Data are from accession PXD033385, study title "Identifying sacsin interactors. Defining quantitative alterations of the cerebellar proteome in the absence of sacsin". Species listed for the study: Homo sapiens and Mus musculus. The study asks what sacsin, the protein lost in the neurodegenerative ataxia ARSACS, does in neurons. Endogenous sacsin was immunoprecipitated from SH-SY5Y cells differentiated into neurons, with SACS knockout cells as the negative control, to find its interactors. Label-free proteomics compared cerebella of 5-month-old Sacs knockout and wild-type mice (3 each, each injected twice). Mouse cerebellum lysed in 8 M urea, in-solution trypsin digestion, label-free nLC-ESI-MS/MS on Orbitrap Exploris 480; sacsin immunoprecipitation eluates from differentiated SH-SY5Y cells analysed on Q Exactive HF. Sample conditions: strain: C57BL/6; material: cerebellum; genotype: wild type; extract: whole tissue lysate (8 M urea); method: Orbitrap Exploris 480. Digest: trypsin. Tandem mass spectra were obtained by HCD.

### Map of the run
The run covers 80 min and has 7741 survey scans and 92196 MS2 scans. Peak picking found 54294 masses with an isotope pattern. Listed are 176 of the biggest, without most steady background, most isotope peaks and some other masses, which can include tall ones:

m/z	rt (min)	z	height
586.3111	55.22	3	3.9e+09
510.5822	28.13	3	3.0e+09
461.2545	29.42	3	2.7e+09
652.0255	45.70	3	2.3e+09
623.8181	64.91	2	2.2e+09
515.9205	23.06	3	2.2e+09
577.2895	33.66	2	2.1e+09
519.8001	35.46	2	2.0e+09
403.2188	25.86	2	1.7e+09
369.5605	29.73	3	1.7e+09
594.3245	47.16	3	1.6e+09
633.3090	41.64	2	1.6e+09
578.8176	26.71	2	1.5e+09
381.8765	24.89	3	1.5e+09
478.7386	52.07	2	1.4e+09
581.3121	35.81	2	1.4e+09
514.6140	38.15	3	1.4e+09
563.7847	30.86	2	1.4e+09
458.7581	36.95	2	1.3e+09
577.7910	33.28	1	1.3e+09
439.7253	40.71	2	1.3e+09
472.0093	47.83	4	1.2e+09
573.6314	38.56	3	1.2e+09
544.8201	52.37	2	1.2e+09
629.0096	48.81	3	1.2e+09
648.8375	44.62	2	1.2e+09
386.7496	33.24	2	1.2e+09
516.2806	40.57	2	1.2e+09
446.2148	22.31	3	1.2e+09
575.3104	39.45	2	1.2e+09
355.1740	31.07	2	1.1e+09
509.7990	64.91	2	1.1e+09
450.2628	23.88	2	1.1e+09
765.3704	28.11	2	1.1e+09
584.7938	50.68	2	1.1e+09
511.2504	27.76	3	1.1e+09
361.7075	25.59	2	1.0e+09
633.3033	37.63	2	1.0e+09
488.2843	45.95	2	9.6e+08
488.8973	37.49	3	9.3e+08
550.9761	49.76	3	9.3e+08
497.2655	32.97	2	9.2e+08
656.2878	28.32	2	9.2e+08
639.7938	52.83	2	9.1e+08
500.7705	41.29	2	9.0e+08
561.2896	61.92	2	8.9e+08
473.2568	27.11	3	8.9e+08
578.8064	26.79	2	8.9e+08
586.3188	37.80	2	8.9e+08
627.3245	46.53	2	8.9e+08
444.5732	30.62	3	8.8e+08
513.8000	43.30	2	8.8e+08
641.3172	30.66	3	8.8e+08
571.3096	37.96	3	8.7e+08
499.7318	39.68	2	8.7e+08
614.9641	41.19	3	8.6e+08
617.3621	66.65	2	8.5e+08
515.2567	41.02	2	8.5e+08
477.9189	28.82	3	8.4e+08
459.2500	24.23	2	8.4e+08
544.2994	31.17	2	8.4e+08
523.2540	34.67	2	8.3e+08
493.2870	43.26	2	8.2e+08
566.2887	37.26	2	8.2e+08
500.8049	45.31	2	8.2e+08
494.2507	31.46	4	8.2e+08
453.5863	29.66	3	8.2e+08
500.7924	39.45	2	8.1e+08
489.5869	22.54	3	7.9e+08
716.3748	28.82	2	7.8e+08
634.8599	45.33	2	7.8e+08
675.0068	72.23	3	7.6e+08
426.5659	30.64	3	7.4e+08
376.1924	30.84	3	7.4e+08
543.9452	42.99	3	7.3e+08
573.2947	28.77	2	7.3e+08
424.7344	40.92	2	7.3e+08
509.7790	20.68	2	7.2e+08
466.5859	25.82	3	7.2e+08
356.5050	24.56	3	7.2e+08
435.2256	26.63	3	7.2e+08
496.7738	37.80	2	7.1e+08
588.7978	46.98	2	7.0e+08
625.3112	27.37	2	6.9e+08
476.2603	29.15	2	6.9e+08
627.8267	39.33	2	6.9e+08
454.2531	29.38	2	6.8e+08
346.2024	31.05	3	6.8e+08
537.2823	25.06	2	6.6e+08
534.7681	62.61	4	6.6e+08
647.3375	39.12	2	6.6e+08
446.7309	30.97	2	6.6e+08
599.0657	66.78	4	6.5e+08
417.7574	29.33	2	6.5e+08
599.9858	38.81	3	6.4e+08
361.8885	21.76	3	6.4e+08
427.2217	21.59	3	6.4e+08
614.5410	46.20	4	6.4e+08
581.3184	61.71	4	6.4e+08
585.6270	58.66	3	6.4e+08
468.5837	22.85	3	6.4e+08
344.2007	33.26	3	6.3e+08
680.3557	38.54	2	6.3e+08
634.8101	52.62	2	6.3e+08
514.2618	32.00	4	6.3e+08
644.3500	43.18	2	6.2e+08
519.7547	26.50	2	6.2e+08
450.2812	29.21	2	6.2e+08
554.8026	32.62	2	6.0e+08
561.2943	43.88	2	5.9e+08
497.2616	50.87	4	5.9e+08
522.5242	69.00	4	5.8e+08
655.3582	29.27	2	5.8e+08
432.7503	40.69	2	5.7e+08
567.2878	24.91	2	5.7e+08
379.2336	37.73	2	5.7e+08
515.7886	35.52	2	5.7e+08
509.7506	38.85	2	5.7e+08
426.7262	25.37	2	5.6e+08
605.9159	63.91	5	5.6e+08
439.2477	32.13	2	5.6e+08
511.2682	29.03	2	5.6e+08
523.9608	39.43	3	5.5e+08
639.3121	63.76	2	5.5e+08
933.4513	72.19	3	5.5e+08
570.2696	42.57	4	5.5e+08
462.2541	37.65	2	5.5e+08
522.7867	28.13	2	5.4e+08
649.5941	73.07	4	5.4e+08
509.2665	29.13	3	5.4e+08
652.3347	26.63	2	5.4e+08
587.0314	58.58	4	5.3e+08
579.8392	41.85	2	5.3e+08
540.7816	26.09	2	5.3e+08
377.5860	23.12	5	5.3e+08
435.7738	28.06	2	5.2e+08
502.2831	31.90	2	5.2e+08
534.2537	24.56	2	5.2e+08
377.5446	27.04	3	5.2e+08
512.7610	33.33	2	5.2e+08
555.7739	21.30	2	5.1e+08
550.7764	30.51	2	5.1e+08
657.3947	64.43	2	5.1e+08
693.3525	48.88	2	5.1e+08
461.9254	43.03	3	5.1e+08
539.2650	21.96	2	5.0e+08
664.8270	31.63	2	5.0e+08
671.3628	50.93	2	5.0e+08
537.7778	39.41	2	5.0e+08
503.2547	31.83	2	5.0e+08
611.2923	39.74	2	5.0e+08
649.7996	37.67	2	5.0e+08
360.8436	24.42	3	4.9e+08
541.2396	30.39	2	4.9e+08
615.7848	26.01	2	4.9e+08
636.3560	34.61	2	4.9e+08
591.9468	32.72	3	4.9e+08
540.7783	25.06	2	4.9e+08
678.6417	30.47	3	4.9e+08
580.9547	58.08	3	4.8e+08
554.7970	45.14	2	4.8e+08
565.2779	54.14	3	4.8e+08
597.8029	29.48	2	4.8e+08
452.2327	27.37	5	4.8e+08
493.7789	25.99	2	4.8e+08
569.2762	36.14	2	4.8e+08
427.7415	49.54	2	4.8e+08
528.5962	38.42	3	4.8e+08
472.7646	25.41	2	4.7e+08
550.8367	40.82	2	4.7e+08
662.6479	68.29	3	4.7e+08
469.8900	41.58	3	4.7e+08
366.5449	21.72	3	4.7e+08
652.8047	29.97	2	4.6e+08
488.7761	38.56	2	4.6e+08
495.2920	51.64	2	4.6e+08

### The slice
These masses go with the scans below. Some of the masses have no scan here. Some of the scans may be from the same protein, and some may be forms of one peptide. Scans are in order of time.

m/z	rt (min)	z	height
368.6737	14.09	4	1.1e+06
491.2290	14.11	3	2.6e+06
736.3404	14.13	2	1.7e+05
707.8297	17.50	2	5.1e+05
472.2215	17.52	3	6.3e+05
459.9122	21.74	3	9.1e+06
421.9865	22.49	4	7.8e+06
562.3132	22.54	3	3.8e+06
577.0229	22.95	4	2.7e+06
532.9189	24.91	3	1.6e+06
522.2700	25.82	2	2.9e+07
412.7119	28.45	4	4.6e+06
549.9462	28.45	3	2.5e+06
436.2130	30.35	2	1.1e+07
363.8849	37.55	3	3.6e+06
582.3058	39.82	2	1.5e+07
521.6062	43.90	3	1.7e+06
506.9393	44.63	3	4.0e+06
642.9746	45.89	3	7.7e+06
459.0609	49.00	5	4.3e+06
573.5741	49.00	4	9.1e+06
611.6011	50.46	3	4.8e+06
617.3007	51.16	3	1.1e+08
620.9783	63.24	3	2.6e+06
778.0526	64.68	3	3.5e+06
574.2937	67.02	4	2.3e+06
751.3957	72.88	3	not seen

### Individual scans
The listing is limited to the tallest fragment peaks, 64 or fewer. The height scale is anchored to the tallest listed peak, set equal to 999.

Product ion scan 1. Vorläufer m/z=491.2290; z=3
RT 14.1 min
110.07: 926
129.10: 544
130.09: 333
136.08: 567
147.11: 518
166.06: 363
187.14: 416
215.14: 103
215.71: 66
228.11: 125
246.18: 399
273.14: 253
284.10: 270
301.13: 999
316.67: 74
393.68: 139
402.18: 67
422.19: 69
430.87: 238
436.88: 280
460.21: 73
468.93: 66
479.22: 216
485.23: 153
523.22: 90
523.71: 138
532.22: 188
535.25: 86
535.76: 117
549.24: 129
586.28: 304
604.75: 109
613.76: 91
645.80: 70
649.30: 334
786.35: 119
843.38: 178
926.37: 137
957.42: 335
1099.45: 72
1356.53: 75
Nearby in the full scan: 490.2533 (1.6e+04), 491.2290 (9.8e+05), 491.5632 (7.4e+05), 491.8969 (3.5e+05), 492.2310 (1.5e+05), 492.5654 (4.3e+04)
Proposed peptides: {"YHTINGHNC(+57.02)EVK": 0.99}
Peak assignments: 110.07: immonium H; 129.10: y1-H2O+; 130.09: y1-NH3+; 136.08: immonium Y; 147.11: y1+; 187.14: int(TI-CO); 215.14: int(TI); 246.18: y2+; 273.14: a2+; 301.13: b2+; 393.68: y6++; 402.18: b3+; 422.19: y7++; 436.88: y11+++; 460.21: b8-H2O++; 479.22: y8++; 485.23: parent-H2O+++; 535.25: y4+; 535.76: y9++; 549.24: b9++; 586.28: y10++; 604.75: b10-H2O++; 613.76: b10++; 645.80: y11-H2O++; 649.30: y5+; 786.35: y6+; 843.38: y7+; 957.42: y8+

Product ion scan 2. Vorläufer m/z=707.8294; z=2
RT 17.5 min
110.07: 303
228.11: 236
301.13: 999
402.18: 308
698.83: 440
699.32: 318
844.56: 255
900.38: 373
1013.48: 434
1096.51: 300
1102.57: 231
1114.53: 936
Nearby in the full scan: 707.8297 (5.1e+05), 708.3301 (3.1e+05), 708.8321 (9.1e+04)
Relative to scan 1, this peptide measures about 57.02 Da lighter. Recurring here: scan 1's b2+ and b3+. Moved by the same mass: that scan's y8+ to 900.38.
Proposed peptides: {"YHTINGHNCEVK": 0.90}
Peak assignments: 110.07: immonium H; 301.13: b2+; 402.18: b3+; 698.83: parent-H2O++; 699.32: parent-NH3++; 900.38: y8+; 1013.48: y9+; 1096.51: y10-H2O+; 1114.53: y10+

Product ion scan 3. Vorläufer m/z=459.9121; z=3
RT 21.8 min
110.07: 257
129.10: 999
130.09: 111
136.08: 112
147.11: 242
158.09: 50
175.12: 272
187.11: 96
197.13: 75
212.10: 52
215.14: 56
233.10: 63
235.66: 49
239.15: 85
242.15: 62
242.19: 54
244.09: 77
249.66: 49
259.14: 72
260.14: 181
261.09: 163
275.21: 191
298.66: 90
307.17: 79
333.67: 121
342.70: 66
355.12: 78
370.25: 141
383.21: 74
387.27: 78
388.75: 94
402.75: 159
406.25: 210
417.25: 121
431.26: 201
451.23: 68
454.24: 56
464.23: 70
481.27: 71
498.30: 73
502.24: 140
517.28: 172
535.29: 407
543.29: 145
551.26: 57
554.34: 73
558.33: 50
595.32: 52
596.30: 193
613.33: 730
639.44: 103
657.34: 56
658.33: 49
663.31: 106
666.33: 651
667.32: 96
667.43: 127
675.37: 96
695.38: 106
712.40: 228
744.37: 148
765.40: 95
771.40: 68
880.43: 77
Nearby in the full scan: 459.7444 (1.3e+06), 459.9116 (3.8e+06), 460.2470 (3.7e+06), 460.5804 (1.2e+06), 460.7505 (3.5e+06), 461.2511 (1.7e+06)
Proposed peptides: {"KLQQDVMEMKK": 0.99}
Peak assignments: 129.10: y1-H2O+; 130.09: y1-NH3+; 147.11: y1+; 233.10: int(ME-CO); 242.15: int(LQ); 242.19: b2+; 244.09: int(QD); 249.66: b4++; 259.14: y4-H2O++; 260.14: int(MK); 261.09: int(ME); 275.21: y2+; 298.66: b5-NH3++; 307.17: b5++; 333.67: y5++; 370.25: b3+; 383.21: y6++; 406.25: y3+; 454.24: parent-NH3+++; 481.27: b4-NH3+; 498.30: b4+; 517.28: y4-H2O+; 535.29: y4+; 595.32: b5-H2O+; 596.30: b5-NH3+; 613.33: b5+; 666.33: y5+; 695.38: b6-NH3+; 712.40: b6+; 765.40: y6+; 880.43: y7+

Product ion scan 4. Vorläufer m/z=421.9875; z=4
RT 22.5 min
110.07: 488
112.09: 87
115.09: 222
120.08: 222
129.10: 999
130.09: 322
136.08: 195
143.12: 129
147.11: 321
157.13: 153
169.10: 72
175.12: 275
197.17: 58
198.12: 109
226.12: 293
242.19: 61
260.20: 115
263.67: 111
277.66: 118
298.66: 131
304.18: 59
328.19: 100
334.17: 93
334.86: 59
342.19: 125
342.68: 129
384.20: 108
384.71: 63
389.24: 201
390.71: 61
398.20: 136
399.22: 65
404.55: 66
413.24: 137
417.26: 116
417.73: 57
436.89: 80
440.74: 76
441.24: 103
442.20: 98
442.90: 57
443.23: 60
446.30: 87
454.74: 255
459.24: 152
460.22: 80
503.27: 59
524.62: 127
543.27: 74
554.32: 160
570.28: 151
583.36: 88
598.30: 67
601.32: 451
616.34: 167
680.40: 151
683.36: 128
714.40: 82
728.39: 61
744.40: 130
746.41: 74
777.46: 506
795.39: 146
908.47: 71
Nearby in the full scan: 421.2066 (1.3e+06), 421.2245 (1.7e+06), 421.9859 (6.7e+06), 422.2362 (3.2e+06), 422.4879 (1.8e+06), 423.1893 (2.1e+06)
Proposed peptides: {"IFRHEPQPPHSVLK": 0.99}
Peak assignments: 110.07: immonium H; 112.09: immonium R-NH3; 120.08: immonium F; 129.10: y1-H2O+; 130.09: y1-NH3+; 147.11: y1+; 242.19: y2-H2O+; 260.20: y2+; 277.66: b4++; 334.86: y9+++; 342.19: b5++; 389.24: y7++; 390.71: b6++; 417.26: b3+; 417.73: parent-NH3++++; 441.24: int(FRH); 442.90: b11+++; 443.23: b11+++ iso1; 446.30: y4+; 454.74: b7++; 503.27: b8++; 524.62: y13+++; 554.32: b4+; 570.28: int(FRHE); 583.36: y5+; 680.40: y6+; 683.36: b5+; 777.46: y7+; 908.47: b7+

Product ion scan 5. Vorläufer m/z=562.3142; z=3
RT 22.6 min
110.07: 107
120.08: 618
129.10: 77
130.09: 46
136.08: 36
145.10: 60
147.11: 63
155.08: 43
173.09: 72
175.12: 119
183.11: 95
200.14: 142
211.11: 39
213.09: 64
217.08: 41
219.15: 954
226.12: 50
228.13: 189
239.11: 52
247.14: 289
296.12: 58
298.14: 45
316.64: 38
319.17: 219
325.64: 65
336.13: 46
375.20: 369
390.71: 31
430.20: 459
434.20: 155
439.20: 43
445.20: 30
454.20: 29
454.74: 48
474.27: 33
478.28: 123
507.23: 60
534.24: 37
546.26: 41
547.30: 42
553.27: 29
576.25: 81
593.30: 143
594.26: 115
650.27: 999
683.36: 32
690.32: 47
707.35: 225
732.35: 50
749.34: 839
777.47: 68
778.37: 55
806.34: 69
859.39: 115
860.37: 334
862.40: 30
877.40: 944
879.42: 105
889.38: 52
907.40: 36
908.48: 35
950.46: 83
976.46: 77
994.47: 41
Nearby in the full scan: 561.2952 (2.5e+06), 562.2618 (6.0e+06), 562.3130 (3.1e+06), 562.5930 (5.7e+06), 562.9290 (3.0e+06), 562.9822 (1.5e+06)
Same neutral mass as scan 4, in a different charge state and at about the same time. Shared peaks include scan 4's b6++, b7+, b7++, y1+ and y7+.
Proposed peptides: {"IFRHEPQPPHSVLK": 0.90}
Peak assignments: 110.07: immonium H; 120.08: immonium F; 129.10: y1-H2O+; 130.09: y1-NH3+; 147.11: y1+; 390.71: b6++; 454.74: b7++; 777.47: y7+; 908.48: b7+
Likely co-fragmented peptide: HTGPNSPDTANDGFVR [z=3] - 175.12: y1+; 239.11: b2+; 478.28: y4+; 507.23: b5+; 907.40: b9+; 994.47: y9+

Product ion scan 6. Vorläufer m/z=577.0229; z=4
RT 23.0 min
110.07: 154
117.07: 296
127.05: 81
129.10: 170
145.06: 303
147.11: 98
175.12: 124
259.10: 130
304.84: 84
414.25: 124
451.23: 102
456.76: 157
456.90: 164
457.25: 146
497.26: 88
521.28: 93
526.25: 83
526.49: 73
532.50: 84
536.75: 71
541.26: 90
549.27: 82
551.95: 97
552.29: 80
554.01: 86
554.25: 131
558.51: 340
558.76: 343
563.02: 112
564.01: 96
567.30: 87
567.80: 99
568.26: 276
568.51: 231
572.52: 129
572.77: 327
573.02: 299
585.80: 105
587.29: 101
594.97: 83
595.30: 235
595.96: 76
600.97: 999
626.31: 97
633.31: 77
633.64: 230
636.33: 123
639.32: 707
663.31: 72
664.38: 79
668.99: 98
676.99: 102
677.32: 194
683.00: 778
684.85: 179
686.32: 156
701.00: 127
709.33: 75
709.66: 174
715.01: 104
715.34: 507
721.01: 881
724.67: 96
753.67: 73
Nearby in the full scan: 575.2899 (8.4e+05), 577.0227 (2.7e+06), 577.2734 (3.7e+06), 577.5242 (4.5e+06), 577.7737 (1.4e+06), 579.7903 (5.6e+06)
Proposed peptides: {"GSNMDFREPTEEERAQRPR": 0.99}
Peak assignments: 117.07: a2+; 127.05: b2-H2O+; 145.06: b2+; 175.12: y1+; 259.10: b3+; 304.84: y7+++; 456.76: y7++; 456.90: y11+++; 521.28: y8++; 551.95: y13+++; 572.52: parent-H2O++++; 572.77: parent-NH3++++; 573.02: parent-NH3++++ iso1; 585.80: y9++; 600.97: y14+++; 636.33: y10++; 639.32: y15+++; 683.00: y16+++; 684.85: y11++; 721.01: y17+++

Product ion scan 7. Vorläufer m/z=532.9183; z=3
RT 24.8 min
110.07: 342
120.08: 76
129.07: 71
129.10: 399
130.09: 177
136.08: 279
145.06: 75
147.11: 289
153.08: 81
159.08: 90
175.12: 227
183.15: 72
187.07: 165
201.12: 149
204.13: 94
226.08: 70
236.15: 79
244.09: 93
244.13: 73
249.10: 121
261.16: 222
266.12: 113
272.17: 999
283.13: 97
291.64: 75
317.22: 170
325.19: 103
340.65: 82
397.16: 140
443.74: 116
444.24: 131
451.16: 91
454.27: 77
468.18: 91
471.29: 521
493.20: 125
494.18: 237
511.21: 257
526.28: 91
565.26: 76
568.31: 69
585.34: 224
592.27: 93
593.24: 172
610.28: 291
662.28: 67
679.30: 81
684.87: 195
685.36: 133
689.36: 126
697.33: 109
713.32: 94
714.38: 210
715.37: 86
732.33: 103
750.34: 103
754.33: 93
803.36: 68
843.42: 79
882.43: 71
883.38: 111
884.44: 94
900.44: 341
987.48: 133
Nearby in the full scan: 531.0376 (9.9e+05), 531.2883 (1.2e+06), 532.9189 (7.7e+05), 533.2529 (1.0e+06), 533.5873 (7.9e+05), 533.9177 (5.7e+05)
Proposed peptides: {"QHMNVSGEENPLNK": 0.99}
Peak assignments: 110.07: immonium H; 129.10: y1-H2O+; 130.09: y1-NH3+; 145.06: int(SG); 147.11: y1+; 159.08: int(GE-CO); 187.07: int(GE); 226.08: int(EN-H2O); 236.15: y4++; 244.09: int(EN); 244.13: y2-NH3+; 249.10: b2-NH3+; 261.16: y2+; 266.12: b2+; 325.19: int(NPL); 340.65: b6-NH3++; 397.16: b3+; 454.27: y4-NH3+; 471.29: y4+; 493.20: b4-H2O+; 494.18: b4-NH3+; 511.21: b4+; 568.31: y5-NH3+; 585.34: y5+; 592.27: b5-H2O+; 593.24: b5-NH3+; 610.28: b5+; 679.30: b6-H2O+; 714.38: y6+; 754.33: b7+; 843.42: y7+; 882.43: y8-H2O+; 883.38: b8+; 900.44: y8+; 987.48: y9+

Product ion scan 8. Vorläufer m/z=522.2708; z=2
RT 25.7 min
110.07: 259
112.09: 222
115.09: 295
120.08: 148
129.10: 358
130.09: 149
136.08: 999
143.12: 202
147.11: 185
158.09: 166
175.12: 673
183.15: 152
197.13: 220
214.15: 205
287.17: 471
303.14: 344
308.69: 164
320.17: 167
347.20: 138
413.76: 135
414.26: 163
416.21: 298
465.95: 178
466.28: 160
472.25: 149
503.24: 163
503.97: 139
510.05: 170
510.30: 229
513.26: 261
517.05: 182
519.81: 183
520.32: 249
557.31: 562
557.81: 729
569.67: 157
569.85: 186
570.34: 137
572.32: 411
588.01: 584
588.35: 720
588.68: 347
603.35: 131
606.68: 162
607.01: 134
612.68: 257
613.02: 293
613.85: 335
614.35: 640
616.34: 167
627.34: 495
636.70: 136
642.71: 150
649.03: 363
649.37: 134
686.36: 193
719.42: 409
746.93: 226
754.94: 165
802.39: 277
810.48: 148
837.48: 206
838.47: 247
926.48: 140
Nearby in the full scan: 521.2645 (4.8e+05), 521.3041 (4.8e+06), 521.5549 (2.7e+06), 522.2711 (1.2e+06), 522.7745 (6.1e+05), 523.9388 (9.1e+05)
Proposed peptides: {"QIADLSPGDK": 0.90}
Peak assignments: 129.10: y1-H2O+; 130.09: y1-NH3+; 147.11: y1+; 214.15: a2+; 416.21: y4+; 503.24: y5+; 513.26: parent-H2O++; 616.34: y6+; 802.39: y8+

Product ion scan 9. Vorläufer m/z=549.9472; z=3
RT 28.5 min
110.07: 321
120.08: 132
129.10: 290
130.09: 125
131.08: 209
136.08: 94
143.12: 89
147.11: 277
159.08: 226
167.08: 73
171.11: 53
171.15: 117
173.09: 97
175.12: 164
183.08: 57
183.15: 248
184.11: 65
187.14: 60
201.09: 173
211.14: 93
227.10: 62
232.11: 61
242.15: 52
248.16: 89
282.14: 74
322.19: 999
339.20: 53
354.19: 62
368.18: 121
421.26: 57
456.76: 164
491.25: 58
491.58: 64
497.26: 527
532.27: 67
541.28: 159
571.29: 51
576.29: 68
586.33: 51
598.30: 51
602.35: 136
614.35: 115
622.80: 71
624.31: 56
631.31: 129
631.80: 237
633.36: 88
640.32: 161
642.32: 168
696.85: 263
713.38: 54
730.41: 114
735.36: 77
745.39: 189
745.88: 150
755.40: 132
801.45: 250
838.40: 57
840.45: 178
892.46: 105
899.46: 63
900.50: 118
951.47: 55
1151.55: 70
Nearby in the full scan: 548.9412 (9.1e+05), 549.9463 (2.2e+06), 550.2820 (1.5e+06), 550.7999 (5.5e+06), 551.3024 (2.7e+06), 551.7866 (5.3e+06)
Proposed peptides: {"ASPLQC(+57.02)VHIAEGHTK": 0.99}
Peak assignments: 110.07: immonium H; 129.10: y1-H2O+; 130.09: y1-NH3+; 131.08: a2+; 147.11: y1+; 159.08: b2+; 184.11: y3-H2O++; 248.16: y2+; 322.19: int(HIA); 339.20: int(PLQ); 421.26: int(VHIA); 497.26: y13+++; 571.29: y5+; 576.29: y10++; 598.30: int(PLQC(+57.02)V); 624.31: y6-H2O+; 631.31: y11-H2O++; 631.80: y11-NH3++; 640.32: y11++; 642.32: y6+; 696.85: y12++; 735.36: int(PLQC(+57.02)VH); 745.39: y13++; 755.40: y7+; 892.46: y8+; 1151.55: y10+

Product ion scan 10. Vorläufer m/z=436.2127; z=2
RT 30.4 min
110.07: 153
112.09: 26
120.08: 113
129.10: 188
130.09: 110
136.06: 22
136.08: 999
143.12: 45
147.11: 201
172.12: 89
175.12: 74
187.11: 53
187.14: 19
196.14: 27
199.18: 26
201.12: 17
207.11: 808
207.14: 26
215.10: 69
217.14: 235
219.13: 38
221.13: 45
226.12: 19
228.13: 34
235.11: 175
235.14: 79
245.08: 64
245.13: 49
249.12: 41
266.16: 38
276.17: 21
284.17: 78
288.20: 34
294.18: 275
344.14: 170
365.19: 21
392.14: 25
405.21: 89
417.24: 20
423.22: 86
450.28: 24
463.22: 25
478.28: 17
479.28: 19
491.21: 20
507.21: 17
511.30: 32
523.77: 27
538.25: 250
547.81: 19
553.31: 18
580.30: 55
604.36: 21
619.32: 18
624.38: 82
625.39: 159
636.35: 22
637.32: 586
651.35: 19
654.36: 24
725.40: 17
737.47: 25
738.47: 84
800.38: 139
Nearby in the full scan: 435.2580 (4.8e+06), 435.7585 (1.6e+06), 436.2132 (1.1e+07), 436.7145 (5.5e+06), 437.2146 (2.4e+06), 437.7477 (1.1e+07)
Proposed peptides: {"AYVDEFK": 0.95}
Peak assignments: 120.08: immonium F; 129.10: y1-H2O+; 130.09: y1-NH3+; 136.08: immonium Y; 147.11: y1+; 187.11: int(VD-CO); 207.11: a2+; 215.10: int(VD); 235.11: b2+; 245.08: int(DE); 294.18: y2+; 344.14: int(VDE); 392.14: int(DEF); 405.21: y3-H2O+; 423.22: y3+; 491.21: int(VDEF); 507.21: int(YVDE); 538.25: y4+; 637.32: y5+; 800.38: y6+

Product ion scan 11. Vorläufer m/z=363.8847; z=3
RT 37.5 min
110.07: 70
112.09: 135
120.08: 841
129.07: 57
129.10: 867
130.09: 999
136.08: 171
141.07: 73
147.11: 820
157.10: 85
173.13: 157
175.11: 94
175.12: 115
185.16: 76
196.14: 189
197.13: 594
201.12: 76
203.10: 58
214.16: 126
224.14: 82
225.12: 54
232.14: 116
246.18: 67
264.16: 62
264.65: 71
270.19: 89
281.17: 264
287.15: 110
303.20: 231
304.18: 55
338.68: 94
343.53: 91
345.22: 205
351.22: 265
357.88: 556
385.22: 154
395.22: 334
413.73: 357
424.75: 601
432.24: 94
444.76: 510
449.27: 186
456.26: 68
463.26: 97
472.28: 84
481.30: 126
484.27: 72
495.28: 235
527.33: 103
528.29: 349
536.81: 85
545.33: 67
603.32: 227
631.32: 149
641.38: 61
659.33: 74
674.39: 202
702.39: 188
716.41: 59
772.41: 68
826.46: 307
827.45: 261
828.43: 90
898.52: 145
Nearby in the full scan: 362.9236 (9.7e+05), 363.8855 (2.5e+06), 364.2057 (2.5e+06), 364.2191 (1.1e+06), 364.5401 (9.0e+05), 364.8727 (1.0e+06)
Proposed peptides: {"QLFRIEGVK": 0.99}
Peak assignments: 112.09: immonium R-NH3; 120.08: immonium F; 129.10: y1-H2O+; 130.09: y1-NH3+; 147.11: y1+; 157.10: int(GV); 214.16: a2+; 224.14: b2-H2O+; 225.12: b2-NH3+; 246.18: y2+; 264.16: b4-H2O++; 264.65: b4-NH3++; 270.19: int(RI); 303.20: y3+; 304.18: int(FR); 351.22: y6++; 357.88: parent-H2O+++; 385.22: b6-H2O++; 413.73: b7-H2O++; 424.75: y7++; 432.24: y4+; 456.26: int(RIEG); 463.26: b8-H2O++; 472.28: b8++; 481.30: y8++; 528.29: b4-NH3+; 641.38: b5-NH3+; 826.46: b7-H2O+; 827.45: b7-NH3+

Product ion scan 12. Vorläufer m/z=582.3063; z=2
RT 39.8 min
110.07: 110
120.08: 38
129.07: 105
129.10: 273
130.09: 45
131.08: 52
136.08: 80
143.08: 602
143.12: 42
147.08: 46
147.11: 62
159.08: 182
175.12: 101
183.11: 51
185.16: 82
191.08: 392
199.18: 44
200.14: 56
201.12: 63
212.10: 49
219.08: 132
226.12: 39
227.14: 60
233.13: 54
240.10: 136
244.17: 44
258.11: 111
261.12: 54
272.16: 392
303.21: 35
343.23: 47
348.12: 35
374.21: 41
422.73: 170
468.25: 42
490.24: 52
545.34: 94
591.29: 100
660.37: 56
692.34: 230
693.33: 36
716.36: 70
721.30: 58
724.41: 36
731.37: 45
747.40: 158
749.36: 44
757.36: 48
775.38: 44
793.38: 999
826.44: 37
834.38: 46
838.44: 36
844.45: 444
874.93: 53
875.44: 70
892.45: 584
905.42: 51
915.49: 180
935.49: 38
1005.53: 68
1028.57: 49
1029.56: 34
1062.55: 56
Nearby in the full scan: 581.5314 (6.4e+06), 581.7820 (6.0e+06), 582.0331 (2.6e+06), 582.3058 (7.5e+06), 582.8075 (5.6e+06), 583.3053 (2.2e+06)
Proposed peptides: {"TGLVTTTWER": 0.99}
Peak assignments: 131.08: a2+; 159.08: b2+; 175.12: y1+; 244.17: a3+; 272.16: b3+; 490.24: y3+; 591.29: y4+; 692.34: y5+; 793.38: y6+; 892.45: y7+; 1005.53: y8+; 1062.55: y9+

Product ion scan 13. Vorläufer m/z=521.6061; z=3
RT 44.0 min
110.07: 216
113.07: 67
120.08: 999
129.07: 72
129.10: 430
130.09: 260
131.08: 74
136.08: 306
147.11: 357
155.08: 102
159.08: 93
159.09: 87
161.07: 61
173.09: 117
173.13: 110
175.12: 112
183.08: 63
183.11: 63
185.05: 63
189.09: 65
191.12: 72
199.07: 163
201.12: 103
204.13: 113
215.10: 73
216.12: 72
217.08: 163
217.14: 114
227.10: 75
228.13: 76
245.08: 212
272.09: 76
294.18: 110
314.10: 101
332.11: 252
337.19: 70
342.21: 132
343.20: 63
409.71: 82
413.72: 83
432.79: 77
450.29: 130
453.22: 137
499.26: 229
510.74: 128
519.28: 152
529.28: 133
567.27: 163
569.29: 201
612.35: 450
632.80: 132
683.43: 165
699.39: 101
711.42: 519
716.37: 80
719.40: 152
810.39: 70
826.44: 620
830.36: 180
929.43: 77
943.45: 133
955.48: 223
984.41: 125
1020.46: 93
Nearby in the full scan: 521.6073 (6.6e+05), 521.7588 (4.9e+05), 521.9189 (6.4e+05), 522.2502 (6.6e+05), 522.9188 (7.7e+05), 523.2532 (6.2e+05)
Proposed peptides: {"KDPEVFQTVSDGLK": 0.90}
Peak assignments: 120.08: immonium F; 129.10: y1-H2O+; 130.09: y1-NH3+; 147.11: y1+; 227.10: b2-NH3+; 519.28: y5+; 569.29: b5+; 716.37: b6+; 719.40: y7+

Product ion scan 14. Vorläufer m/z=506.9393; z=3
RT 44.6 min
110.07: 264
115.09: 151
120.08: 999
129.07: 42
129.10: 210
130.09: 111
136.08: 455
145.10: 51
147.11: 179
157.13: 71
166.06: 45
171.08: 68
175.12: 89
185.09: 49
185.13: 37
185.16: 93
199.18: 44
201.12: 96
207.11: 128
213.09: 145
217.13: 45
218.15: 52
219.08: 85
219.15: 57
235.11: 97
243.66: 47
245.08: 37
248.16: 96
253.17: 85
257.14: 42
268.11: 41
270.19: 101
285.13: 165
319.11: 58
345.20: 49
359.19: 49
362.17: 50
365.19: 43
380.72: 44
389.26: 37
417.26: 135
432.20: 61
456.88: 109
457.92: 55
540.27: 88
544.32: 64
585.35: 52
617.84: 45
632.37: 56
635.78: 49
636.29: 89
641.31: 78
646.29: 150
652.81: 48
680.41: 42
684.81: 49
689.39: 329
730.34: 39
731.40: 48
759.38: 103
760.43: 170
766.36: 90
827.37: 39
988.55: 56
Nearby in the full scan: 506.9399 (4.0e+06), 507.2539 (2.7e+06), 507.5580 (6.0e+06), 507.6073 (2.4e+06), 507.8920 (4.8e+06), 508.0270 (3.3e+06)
Proposed peptides: {"FHFVDLAGSERLK": 0.99}
Peak assignments: 110.07: immonium H; 120.08: immonium F; 129.07: int(AG); 129.10: y1-H2O+; 130.09: y1-NH3+; 147.11: y1+; 157.13: int(LA-CO); 185.13: int(LA); 257.14: a2+; 270.19: int(RL); 285.13: b2+; 345.20: y6++; 362.17: int(FVD); 380.72: y7++; 432.20: b3+; 457.92: y12+++; 617.84: y11++; 632.37: y5+; 646.29: b5+; 689.39: y6+; 759.38: b6+; 760.43: y7+; 988.55: y9+

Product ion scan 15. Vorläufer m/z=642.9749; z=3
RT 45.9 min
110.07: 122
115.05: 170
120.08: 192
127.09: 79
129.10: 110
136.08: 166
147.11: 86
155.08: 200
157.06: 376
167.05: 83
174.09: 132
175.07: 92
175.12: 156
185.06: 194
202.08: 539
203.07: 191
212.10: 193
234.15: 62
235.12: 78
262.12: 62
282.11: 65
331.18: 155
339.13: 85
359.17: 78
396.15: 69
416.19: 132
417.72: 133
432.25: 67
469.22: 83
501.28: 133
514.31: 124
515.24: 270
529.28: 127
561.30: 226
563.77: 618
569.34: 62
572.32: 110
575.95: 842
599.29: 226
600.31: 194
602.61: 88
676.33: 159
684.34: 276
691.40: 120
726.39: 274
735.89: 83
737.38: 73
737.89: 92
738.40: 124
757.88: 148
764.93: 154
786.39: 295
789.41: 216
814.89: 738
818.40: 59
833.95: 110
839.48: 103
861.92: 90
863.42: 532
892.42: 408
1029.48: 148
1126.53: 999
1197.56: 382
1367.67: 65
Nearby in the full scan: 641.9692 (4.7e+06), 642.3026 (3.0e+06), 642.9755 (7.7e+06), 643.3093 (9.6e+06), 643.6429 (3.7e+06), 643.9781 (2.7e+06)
Proposed peptides: {"SNPGGFGIAPHCLDEGTVR": 0.99}
Peak assignments: 110.07: immonium H; 115.05: int(GG); 120.08: immonium F; 127.09: int(PG-CO); 155.08: int(PG); 174.09: a2+; 175.12: y1+; 185.06: b2-NH3+; 202.08: b2+; 212.10: int(NP); 235.12: int(PH); 262.12: int(GGF); 282.11: b3-NH3+; 339.13: b4-NH3+; 359.17: int(PGGF); 396.15: b5-NH3+; 416.19: int(PGGFG); 432.25: y4+; 515.24: y9++; 529.28: int(PGGFGI); 561.30: y5+; 563.77: y10++; 575.95: y17+++; 599.29: y11++; 676.33: y6+; 684.34: y13++; 757.88: y14++; 786.39: y15++; 789.41: y7+; 814.89: y16++; 863.42: y17++; 892.42: y8+; 1029.48: y9+; 1126.53: y10+; 1197.56: y11+; 1367.67: y13+

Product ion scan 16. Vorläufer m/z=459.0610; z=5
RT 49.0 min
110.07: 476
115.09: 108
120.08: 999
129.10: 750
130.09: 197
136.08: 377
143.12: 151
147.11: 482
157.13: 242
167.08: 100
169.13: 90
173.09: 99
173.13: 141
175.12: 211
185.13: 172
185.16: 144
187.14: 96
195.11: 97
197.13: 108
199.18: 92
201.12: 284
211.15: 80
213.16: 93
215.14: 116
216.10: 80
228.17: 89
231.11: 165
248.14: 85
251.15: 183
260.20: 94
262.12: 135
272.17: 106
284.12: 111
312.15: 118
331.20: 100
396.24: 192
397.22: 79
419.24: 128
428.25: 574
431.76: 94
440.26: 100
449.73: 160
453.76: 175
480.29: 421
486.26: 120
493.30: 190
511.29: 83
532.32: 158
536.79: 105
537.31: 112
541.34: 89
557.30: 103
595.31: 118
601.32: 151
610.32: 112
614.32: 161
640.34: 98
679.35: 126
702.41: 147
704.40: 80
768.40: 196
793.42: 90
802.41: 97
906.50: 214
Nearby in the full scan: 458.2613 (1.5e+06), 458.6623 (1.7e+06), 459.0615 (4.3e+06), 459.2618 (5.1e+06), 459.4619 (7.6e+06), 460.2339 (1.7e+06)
Proposed peptides: {"VKLEGHELPSELPAHLLPPSK": 0.99}
Peak assignments: 110.07: immonium H; 129.10: y1-H2O+; 130.09: y1-NH3+; 147.11: y1+; 211.15: b2-NH3+; 228.17: b2+; 331.20: y3+; 396.24: y7++; 397.22: b7++; 419.24: int(LPAH); 428.25: y4+; 431.76: y8++; 453.76: b8++; 480.29: y9++; 532.32: int(PAHLL); 536.79: b10-H2O++; 541.34: y5+; 595.31: int(PSELPA); 601.32: b11-H2O++; 610.32: b11++; 793.42: b7+; 906.50: b8+

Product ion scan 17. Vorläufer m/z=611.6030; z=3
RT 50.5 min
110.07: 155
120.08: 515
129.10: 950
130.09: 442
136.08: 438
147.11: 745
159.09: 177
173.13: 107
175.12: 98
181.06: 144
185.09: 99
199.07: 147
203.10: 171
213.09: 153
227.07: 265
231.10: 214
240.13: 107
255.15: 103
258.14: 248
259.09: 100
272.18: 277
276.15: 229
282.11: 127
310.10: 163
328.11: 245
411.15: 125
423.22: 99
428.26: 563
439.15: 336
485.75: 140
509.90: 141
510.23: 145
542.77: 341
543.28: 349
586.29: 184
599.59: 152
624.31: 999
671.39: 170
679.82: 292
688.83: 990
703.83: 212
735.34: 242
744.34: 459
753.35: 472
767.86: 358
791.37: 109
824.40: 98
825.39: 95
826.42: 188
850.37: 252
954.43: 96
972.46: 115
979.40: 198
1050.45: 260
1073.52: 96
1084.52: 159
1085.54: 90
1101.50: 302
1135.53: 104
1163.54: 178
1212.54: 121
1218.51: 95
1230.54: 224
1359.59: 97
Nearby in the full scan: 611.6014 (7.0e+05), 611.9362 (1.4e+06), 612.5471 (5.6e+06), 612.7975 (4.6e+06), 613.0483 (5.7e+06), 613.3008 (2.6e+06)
Proposed peptides: {"EDT(-18.01)EEYNLRDYFEK": 0.45, "ED(-18.01)TEEYNLRDYFEK": 0.25, "E(-18.01)DTEEYNLRDYFEK": 0.20, "something unlisted": 0.10}
Peak assignments (top candidate): 120.08: immonium F; 129.10: y1-H2O+; 130.09: y1-NH3+; 136.08: immonium Y; 147.11: y1+; 181.06: int(DT(-18.01)-H2O); 185.09: int(T(-18.01)E-CO); 199.07: int(DT(-18.01)); 213.09: int(T(-18.01)E); 227.07: b2-H2O+; 231.10: int(EE-CO); 258.14: y2-H2O+; 259.09: int(EE); 276.15: y2+; 310.10: b3-H2O+; 328.11: b3+; 423.22: y3+; 439.15: b4-H2O+; 485.75: y7++; 542.77: y8++; 586.29: y4+; 624.31: y9++; 679.82: y10-H2O++; 688.83: y10++; 744.34: y11-H2O++; 753.35: y11++

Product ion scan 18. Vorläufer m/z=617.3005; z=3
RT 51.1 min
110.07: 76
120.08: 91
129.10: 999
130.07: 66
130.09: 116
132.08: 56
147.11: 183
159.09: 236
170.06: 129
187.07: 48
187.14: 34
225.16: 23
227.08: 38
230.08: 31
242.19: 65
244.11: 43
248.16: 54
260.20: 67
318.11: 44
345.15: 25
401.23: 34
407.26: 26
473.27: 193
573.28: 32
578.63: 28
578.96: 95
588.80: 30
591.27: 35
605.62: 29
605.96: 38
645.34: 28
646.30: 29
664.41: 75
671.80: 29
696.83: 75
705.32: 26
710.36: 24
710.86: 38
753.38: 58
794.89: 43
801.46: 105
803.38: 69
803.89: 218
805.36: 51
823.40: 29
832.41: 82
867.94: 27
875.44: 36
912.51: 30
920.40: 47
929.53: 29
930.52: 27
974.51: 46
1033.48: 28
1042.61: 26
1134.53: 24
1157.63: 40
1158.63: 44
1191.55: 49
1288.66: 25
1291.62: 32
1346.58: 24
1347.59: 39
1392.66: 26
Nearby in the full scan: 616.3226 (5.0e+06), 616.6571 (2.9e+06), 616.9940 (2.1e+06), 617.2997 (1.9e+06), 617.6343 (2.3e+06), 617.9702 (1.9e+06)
Proposed peptides: {"WGTLTDCVVMRDPQTK": 0.99}
Peak assignments: 129.10: y1-H2O+; 130.09: y1-NH3+; 147.11: y1+; 159.09: immonium W; 244.11: b2+; 248.16: y2+; 318.11: int(DCV); 345.15: b3+; 473.27: y4+; 588.80: y10++; 646.30: y11++; 696.83: y12++; 753.38: y13++; 794.89: y14-H2O++; 803.89: y14++; 823.40: y15-H2O++; 832.41: y15++; 875.44: y7+; 974.51: y8+; 1291.62: y11+; 1392.66: y12+

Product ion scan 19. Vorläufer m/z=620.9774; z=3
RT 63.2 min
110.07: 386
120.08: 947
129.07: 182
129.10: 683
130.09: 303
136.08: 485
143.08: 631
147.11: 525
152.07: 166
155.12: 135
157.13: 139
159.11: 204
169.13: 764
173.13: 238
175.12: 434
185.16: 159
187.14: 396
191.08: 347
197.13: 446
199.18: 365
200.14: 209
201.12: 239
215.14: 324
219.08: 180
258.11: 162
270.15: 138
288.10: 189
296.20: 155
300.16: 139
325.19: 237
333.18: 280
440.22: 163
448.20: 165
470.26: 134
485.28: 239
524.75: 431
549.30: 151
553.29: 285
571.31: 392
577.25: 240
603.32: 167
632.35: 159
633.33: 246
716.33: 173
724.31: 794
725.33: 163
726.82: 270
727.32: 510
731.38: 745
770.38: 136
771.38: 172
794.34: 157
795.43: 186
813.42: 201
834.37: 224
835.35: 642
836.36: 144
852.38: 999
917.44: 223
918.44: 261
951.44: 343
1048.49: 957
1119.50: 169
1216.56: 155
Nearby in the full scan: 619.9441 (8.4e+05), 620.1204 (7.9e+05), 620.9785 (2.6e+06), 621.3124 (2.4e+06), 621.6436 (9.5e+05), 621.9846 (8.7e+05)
Proposed peptides: {"LTVADALEPVQFEDGEK": 0.99}
Peak assignments: 120.08: immonium F; 129.10: y1-H2O+; 130.09: y1-NH3+; 147.11: y1+; 173.13: int(TV-CO); 187.14: a2+; 197.13: b2-H2O+; 201.12: int(TV); 215.14: b2+; 258.11: int(ADA); 296.20: b3-H2O+; 300.16: int(DAL); 325.19: int(PVQ); 333.18: y3+; 448.20: y4+; 524.75: y9++; 553.29: b6-H2O+; 571.31: b6+; 577.25: y5+; 716.33: int(PVQFED); 724.31: y6+; 795.43: b8-H2O+; 813.42: b8+; 834.37: y7-H2O+; 835.35: y7-NH3+; 852.38: y7+; 951.44: y8+; 1048.49: y9+

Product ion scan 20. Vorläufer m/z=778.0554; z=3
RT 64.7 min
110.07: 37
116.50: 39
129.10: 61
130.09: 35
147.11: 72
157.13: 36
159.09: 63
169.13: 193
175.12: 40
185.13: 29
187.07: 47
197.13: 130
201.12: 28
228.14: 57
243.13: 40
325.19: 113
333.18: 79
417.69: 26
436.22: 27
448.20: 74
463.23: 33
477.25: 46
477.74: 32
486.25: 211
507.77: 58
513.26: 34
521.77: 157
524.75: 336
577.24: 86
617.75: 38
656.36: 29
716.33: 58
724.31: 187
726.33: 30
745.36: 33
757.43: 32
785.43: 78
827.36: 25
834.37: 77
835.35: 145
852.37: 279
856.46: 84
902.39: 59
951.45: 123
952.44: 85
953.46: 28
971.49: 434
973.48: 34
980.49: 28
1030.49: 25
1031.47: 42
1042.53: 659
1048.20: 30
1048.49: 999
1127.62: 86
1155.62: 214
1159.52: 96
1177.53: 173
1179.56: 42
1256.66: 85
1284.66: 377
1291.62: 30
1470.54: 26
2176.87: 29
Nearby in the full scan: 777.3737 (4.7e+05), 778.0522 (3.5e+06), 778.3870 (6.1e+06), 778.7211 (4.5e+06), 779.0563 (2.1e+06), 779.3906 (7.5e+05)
Relative to scan 19, the neutral mass is about 471.23 Da heavier. Recurring here: that scan's y3+, y4+, y5+, y6+, y7+, y8+, y9+ and y9++. Moved by the same mass: that scan's b6+ to 1042.53 (b9+ here), b8+ to 1284.66 (b11+ here).
Proposed peptides: {"WERLTVADALEPVQFEDGEK": 0.99}
Peak assignments: 129.10: y1-H2O+; 130.09: y1-NH3+; 147.11: y1+; 157.13: int(AL-CO); 159.09: immonium W; 169.13: int(PV-CO); 185.13: int(AL); 187.07: int(AD); 197.13: int(PV); 201.12: int(TV); 228.14: int(VQ); 243.13: int(LE); 325.19: int(PVQ); 333.18: y3+; 417.69: y7-H2O++; 448.20: y4+; 477.25: b8-H2O++; 477.74: b8-NH3++; 486.25: b8++; 513.26: b9-NH3++; 521.77: b9++; 524.75: y9++; 577.24: y5+; 716.33: int(PVQFED); 724.31: y6+; 785.43: b6+; 834.37: y7-H2O+; 835.35: y7-NH3+; 852.37: y7+; 856.46: b7+; 951.45: y8+; 971.49: b8+; 1030.49: y9-H2O+; 1031.47: y9-NH3+; 1042.53: b9+; 1048.49: y9+; 1127.62: a10+; 1155.62: b10+; 1159.52: y10-H2O+; 1177.53: y10+; 1256.66: a11+; 1284.66: b11+

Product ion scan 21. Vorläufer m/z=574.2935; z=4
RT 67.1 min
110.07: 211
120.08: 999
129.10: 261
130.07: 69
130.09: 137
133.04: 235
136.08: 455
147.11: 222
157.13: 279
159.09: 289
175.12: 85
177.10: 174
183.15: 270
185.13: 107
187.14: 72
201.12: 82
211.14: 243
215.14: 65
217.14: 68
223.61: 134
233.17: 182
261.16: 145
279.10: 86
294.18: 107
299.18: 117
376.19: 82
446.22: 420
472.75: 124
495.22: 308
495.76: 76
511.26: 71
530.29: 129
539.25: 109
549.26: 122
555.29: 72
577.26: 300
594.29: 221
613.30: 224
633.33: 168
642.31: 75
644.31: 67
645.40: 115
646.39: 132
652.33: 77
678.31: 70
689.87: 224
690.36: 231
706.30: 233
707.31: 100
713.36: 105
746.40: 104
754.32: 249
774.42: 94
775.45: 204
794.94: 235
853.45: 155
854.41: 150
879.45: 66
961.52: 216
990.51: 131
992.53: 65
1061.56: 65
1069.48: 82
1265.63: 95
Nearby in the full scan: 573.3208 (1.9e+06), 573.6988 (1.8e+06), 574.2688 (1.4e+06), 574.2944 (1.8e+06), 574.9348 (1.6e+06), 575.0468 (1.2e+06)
Proposed peptides: {"RAAM(+15.99)MEPLIGFAHGQINFFK": 0.98}
Peak assignments: 110.07: immonium H; 120.08: immonium F; 129.10: y1-H2O+; 130.09: y1-NH3+; 147.11: y1+; 183.15: int(PL-CO); 211.14: int(PL); 223.61: b4++; 294.18: y2+; 299.18: b3+; 446.22: b4+; 495.76: y8++; 530.29: y14+++; 549.26: a5+; 555.29: y4+; 577.26: b5+; 633.33: y11++; 642.31: b6-CH4SO+; 644.31: b12-NH3++; 689.87: y12++; 706.30: b6+; 713.36: y19+++; 746.40: y13++; 794.94: y14++; 853.45: y7+; 990.51: y8+; 1061.56: y9+; 1265.63: y11+

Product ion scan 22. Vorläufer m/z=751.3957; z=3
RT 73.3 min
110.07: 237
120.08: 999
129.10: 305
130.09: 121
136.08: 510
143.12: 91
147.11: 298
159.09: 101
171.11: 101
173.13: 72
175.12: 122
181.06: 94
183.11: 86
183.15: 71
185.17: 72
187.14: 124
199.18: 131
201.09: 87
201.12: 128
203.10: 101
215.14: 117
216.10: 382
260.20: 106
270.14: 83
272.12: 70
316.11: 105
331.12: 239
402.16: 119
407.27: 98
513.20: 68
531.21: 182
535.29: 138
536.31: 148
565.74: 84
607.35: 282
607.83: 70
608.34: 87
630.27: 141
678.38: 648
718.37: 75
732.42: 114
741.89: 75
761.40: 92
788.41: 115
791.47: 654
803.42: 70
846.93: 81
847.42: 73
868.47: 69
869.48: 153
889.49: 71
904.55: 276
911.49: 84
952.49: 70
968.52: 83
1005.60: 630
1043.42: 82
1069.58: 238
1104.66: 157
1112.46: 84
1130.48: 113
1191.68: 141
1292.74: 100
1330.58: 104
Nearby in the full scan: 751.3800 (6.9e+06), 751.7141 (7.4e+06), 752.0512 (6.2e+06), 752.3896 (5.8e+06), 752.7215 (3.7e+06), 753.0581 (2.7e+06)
Proposed peptides: {"SKDAEVGDGTTSVTLLAAEFLK": 0.99}
Peak assignments: 120.08: immonium F; 129.10: y1-H2O+; 130.09: y1-NH3+; 147.11: y1+; 173.13: int(VT-CO); 183.11: int(VT-H2O); 187.14: int(TL-CO); 201.09: int(AE); 201.12: int(VT); 203.10: int(TT); 215.14: int(TL); 260.20: y2+; 272.12: int(VGD); 316.11: int(DAE); 331.12: int(GDGT); 407.27: y3+; 536.31: y4+; 607.35: y5+; 678.38: y6+; 791.47: y7+; 803.42: y16-NH3++; 904.55: y8+; 1005.60: y9+; 1104.66: y10+; 1292.74: y12+

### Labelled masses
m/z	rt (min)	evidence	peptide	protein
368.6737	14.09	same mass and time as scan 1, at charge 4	YHTINGHNC(+57.02)EVK	Hnrnpa3
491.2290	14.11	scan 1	YHTINGHNC(+57.02)EVK	Hnrnpa3
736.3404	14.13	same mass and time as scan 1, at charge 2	YHTINGHNC(+57.02)EVK	Hnrnpa3
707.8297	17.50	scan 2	YHTINGHNCEVK	Hnrnpa3
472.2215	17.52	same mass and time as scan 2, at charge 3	YHTINGHNCEVK	Hnrnpa3
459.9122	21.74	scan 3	KLQQDVMEMKK	Kif21a
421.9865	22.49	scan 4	IFRHEPQPPHSVLK	Nckipsd
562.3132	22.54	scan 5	IFRHEPQPPHSVLK	Nckipsd
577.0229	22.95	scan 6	GSNMDFREPTEEERAQRPR	Eif4h
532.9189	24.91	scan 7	QHMNVSGEENPLNK	Rnpep
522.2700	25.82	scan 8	QIADLSPGDK	Nckipsd
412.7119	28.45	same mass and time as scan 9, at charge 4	ASPLQC(+57.02)VHIAEGHTK	Kif21a
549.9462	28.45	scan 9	ASPLQC(+57.02)VHIAEGHTK	Kif21a
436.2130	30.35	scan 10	AYVDEFK	Rnpep
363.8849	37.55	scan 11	QLFRIEGVK	Nfu1
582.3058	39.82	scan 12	TGLVTTTWER	Appl2
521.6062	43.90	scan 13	KDPEVFQTVSDGLK	Ehd3
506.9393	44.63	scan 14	FHFVDLAGSERLK	Kif21a (or a close relative)
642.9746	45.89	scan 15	SNPGGFGIAPHCLDEGTVR	Cenpv
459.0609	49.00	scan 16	VKLEGHELPSELPAHLLPPSK	Ehd3
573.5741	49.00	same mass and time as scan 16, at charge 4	VKLEGHELPSELPAHLLPPSK	Ehd3
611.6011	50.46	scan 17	EDT(-18.01)EEYNLRDYFEK (site uncertain)	Hnrnpa3
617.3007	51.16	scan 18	WGTLTDCVVMRDPQTK	Hnrnpa3
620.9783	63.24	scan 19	LTVADALEPVQFEDGEK	Prkar1b
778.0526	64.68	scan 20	WERLTVADALEPVQFEDGEK	Prkar1b
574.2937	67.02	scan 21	RAAM(+15.99)MEPLIGFAHGQINFFK	Appl2
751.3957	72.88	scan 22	SKDAEVGDGTTSVTLLAAEFLK	a variant or close relative of Cct7

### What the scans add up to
- Scans 1, 2, 17 and 18: 3 peptides of Heterogeneous nuclear ribonucleoprotein A3 (Hnrnpa3, Q8BG05). These scans cover residues 58-73, 135-148 and 188-199 of its 379 residues.
- Scans 3, 9 and 14: 3 peptides of Kinesin-like protein KIF21A (Kif21a, Q9QXL2). These scans cover residues 270-282, 760-770 and 1332-1346 of its 1672 residues. 1 of the peptides could also come from a close relative.
- Scans 4, 5 and 8: 2 peptides of NCK-interacting protein with SH3 domain (Nckipsd, Q9ESJ4). These scans cover residues 595-608 and 638-647 of its 714 residues.
- Scans 7 and 10: 2 peptides of Aminopeptidase B (Rnpep, Q8VCT3). These scans cover residues 381-394 and 440-446 of its 650 residues.
- Scans 12 and 21: 2 peptides of DCC-interacting protein 13-beta (Appl2, Q8K3G9). These scans cover residues 193-212 and 290-299 of its 662 residues.
- Scans 13 and 16: 2 peptides of EH domain-containing protein 3 (Ehd3, Q9QXY6). These scans cover residues 13-26 and 510-530 of its 535 residues.
- Scans 19 and 20: 2 peptides of cAMP-dependent protein kinase type I-beta regulatory subunit (Prkar1b, P12849). These scans cover residues 262-281 of its 381 residues.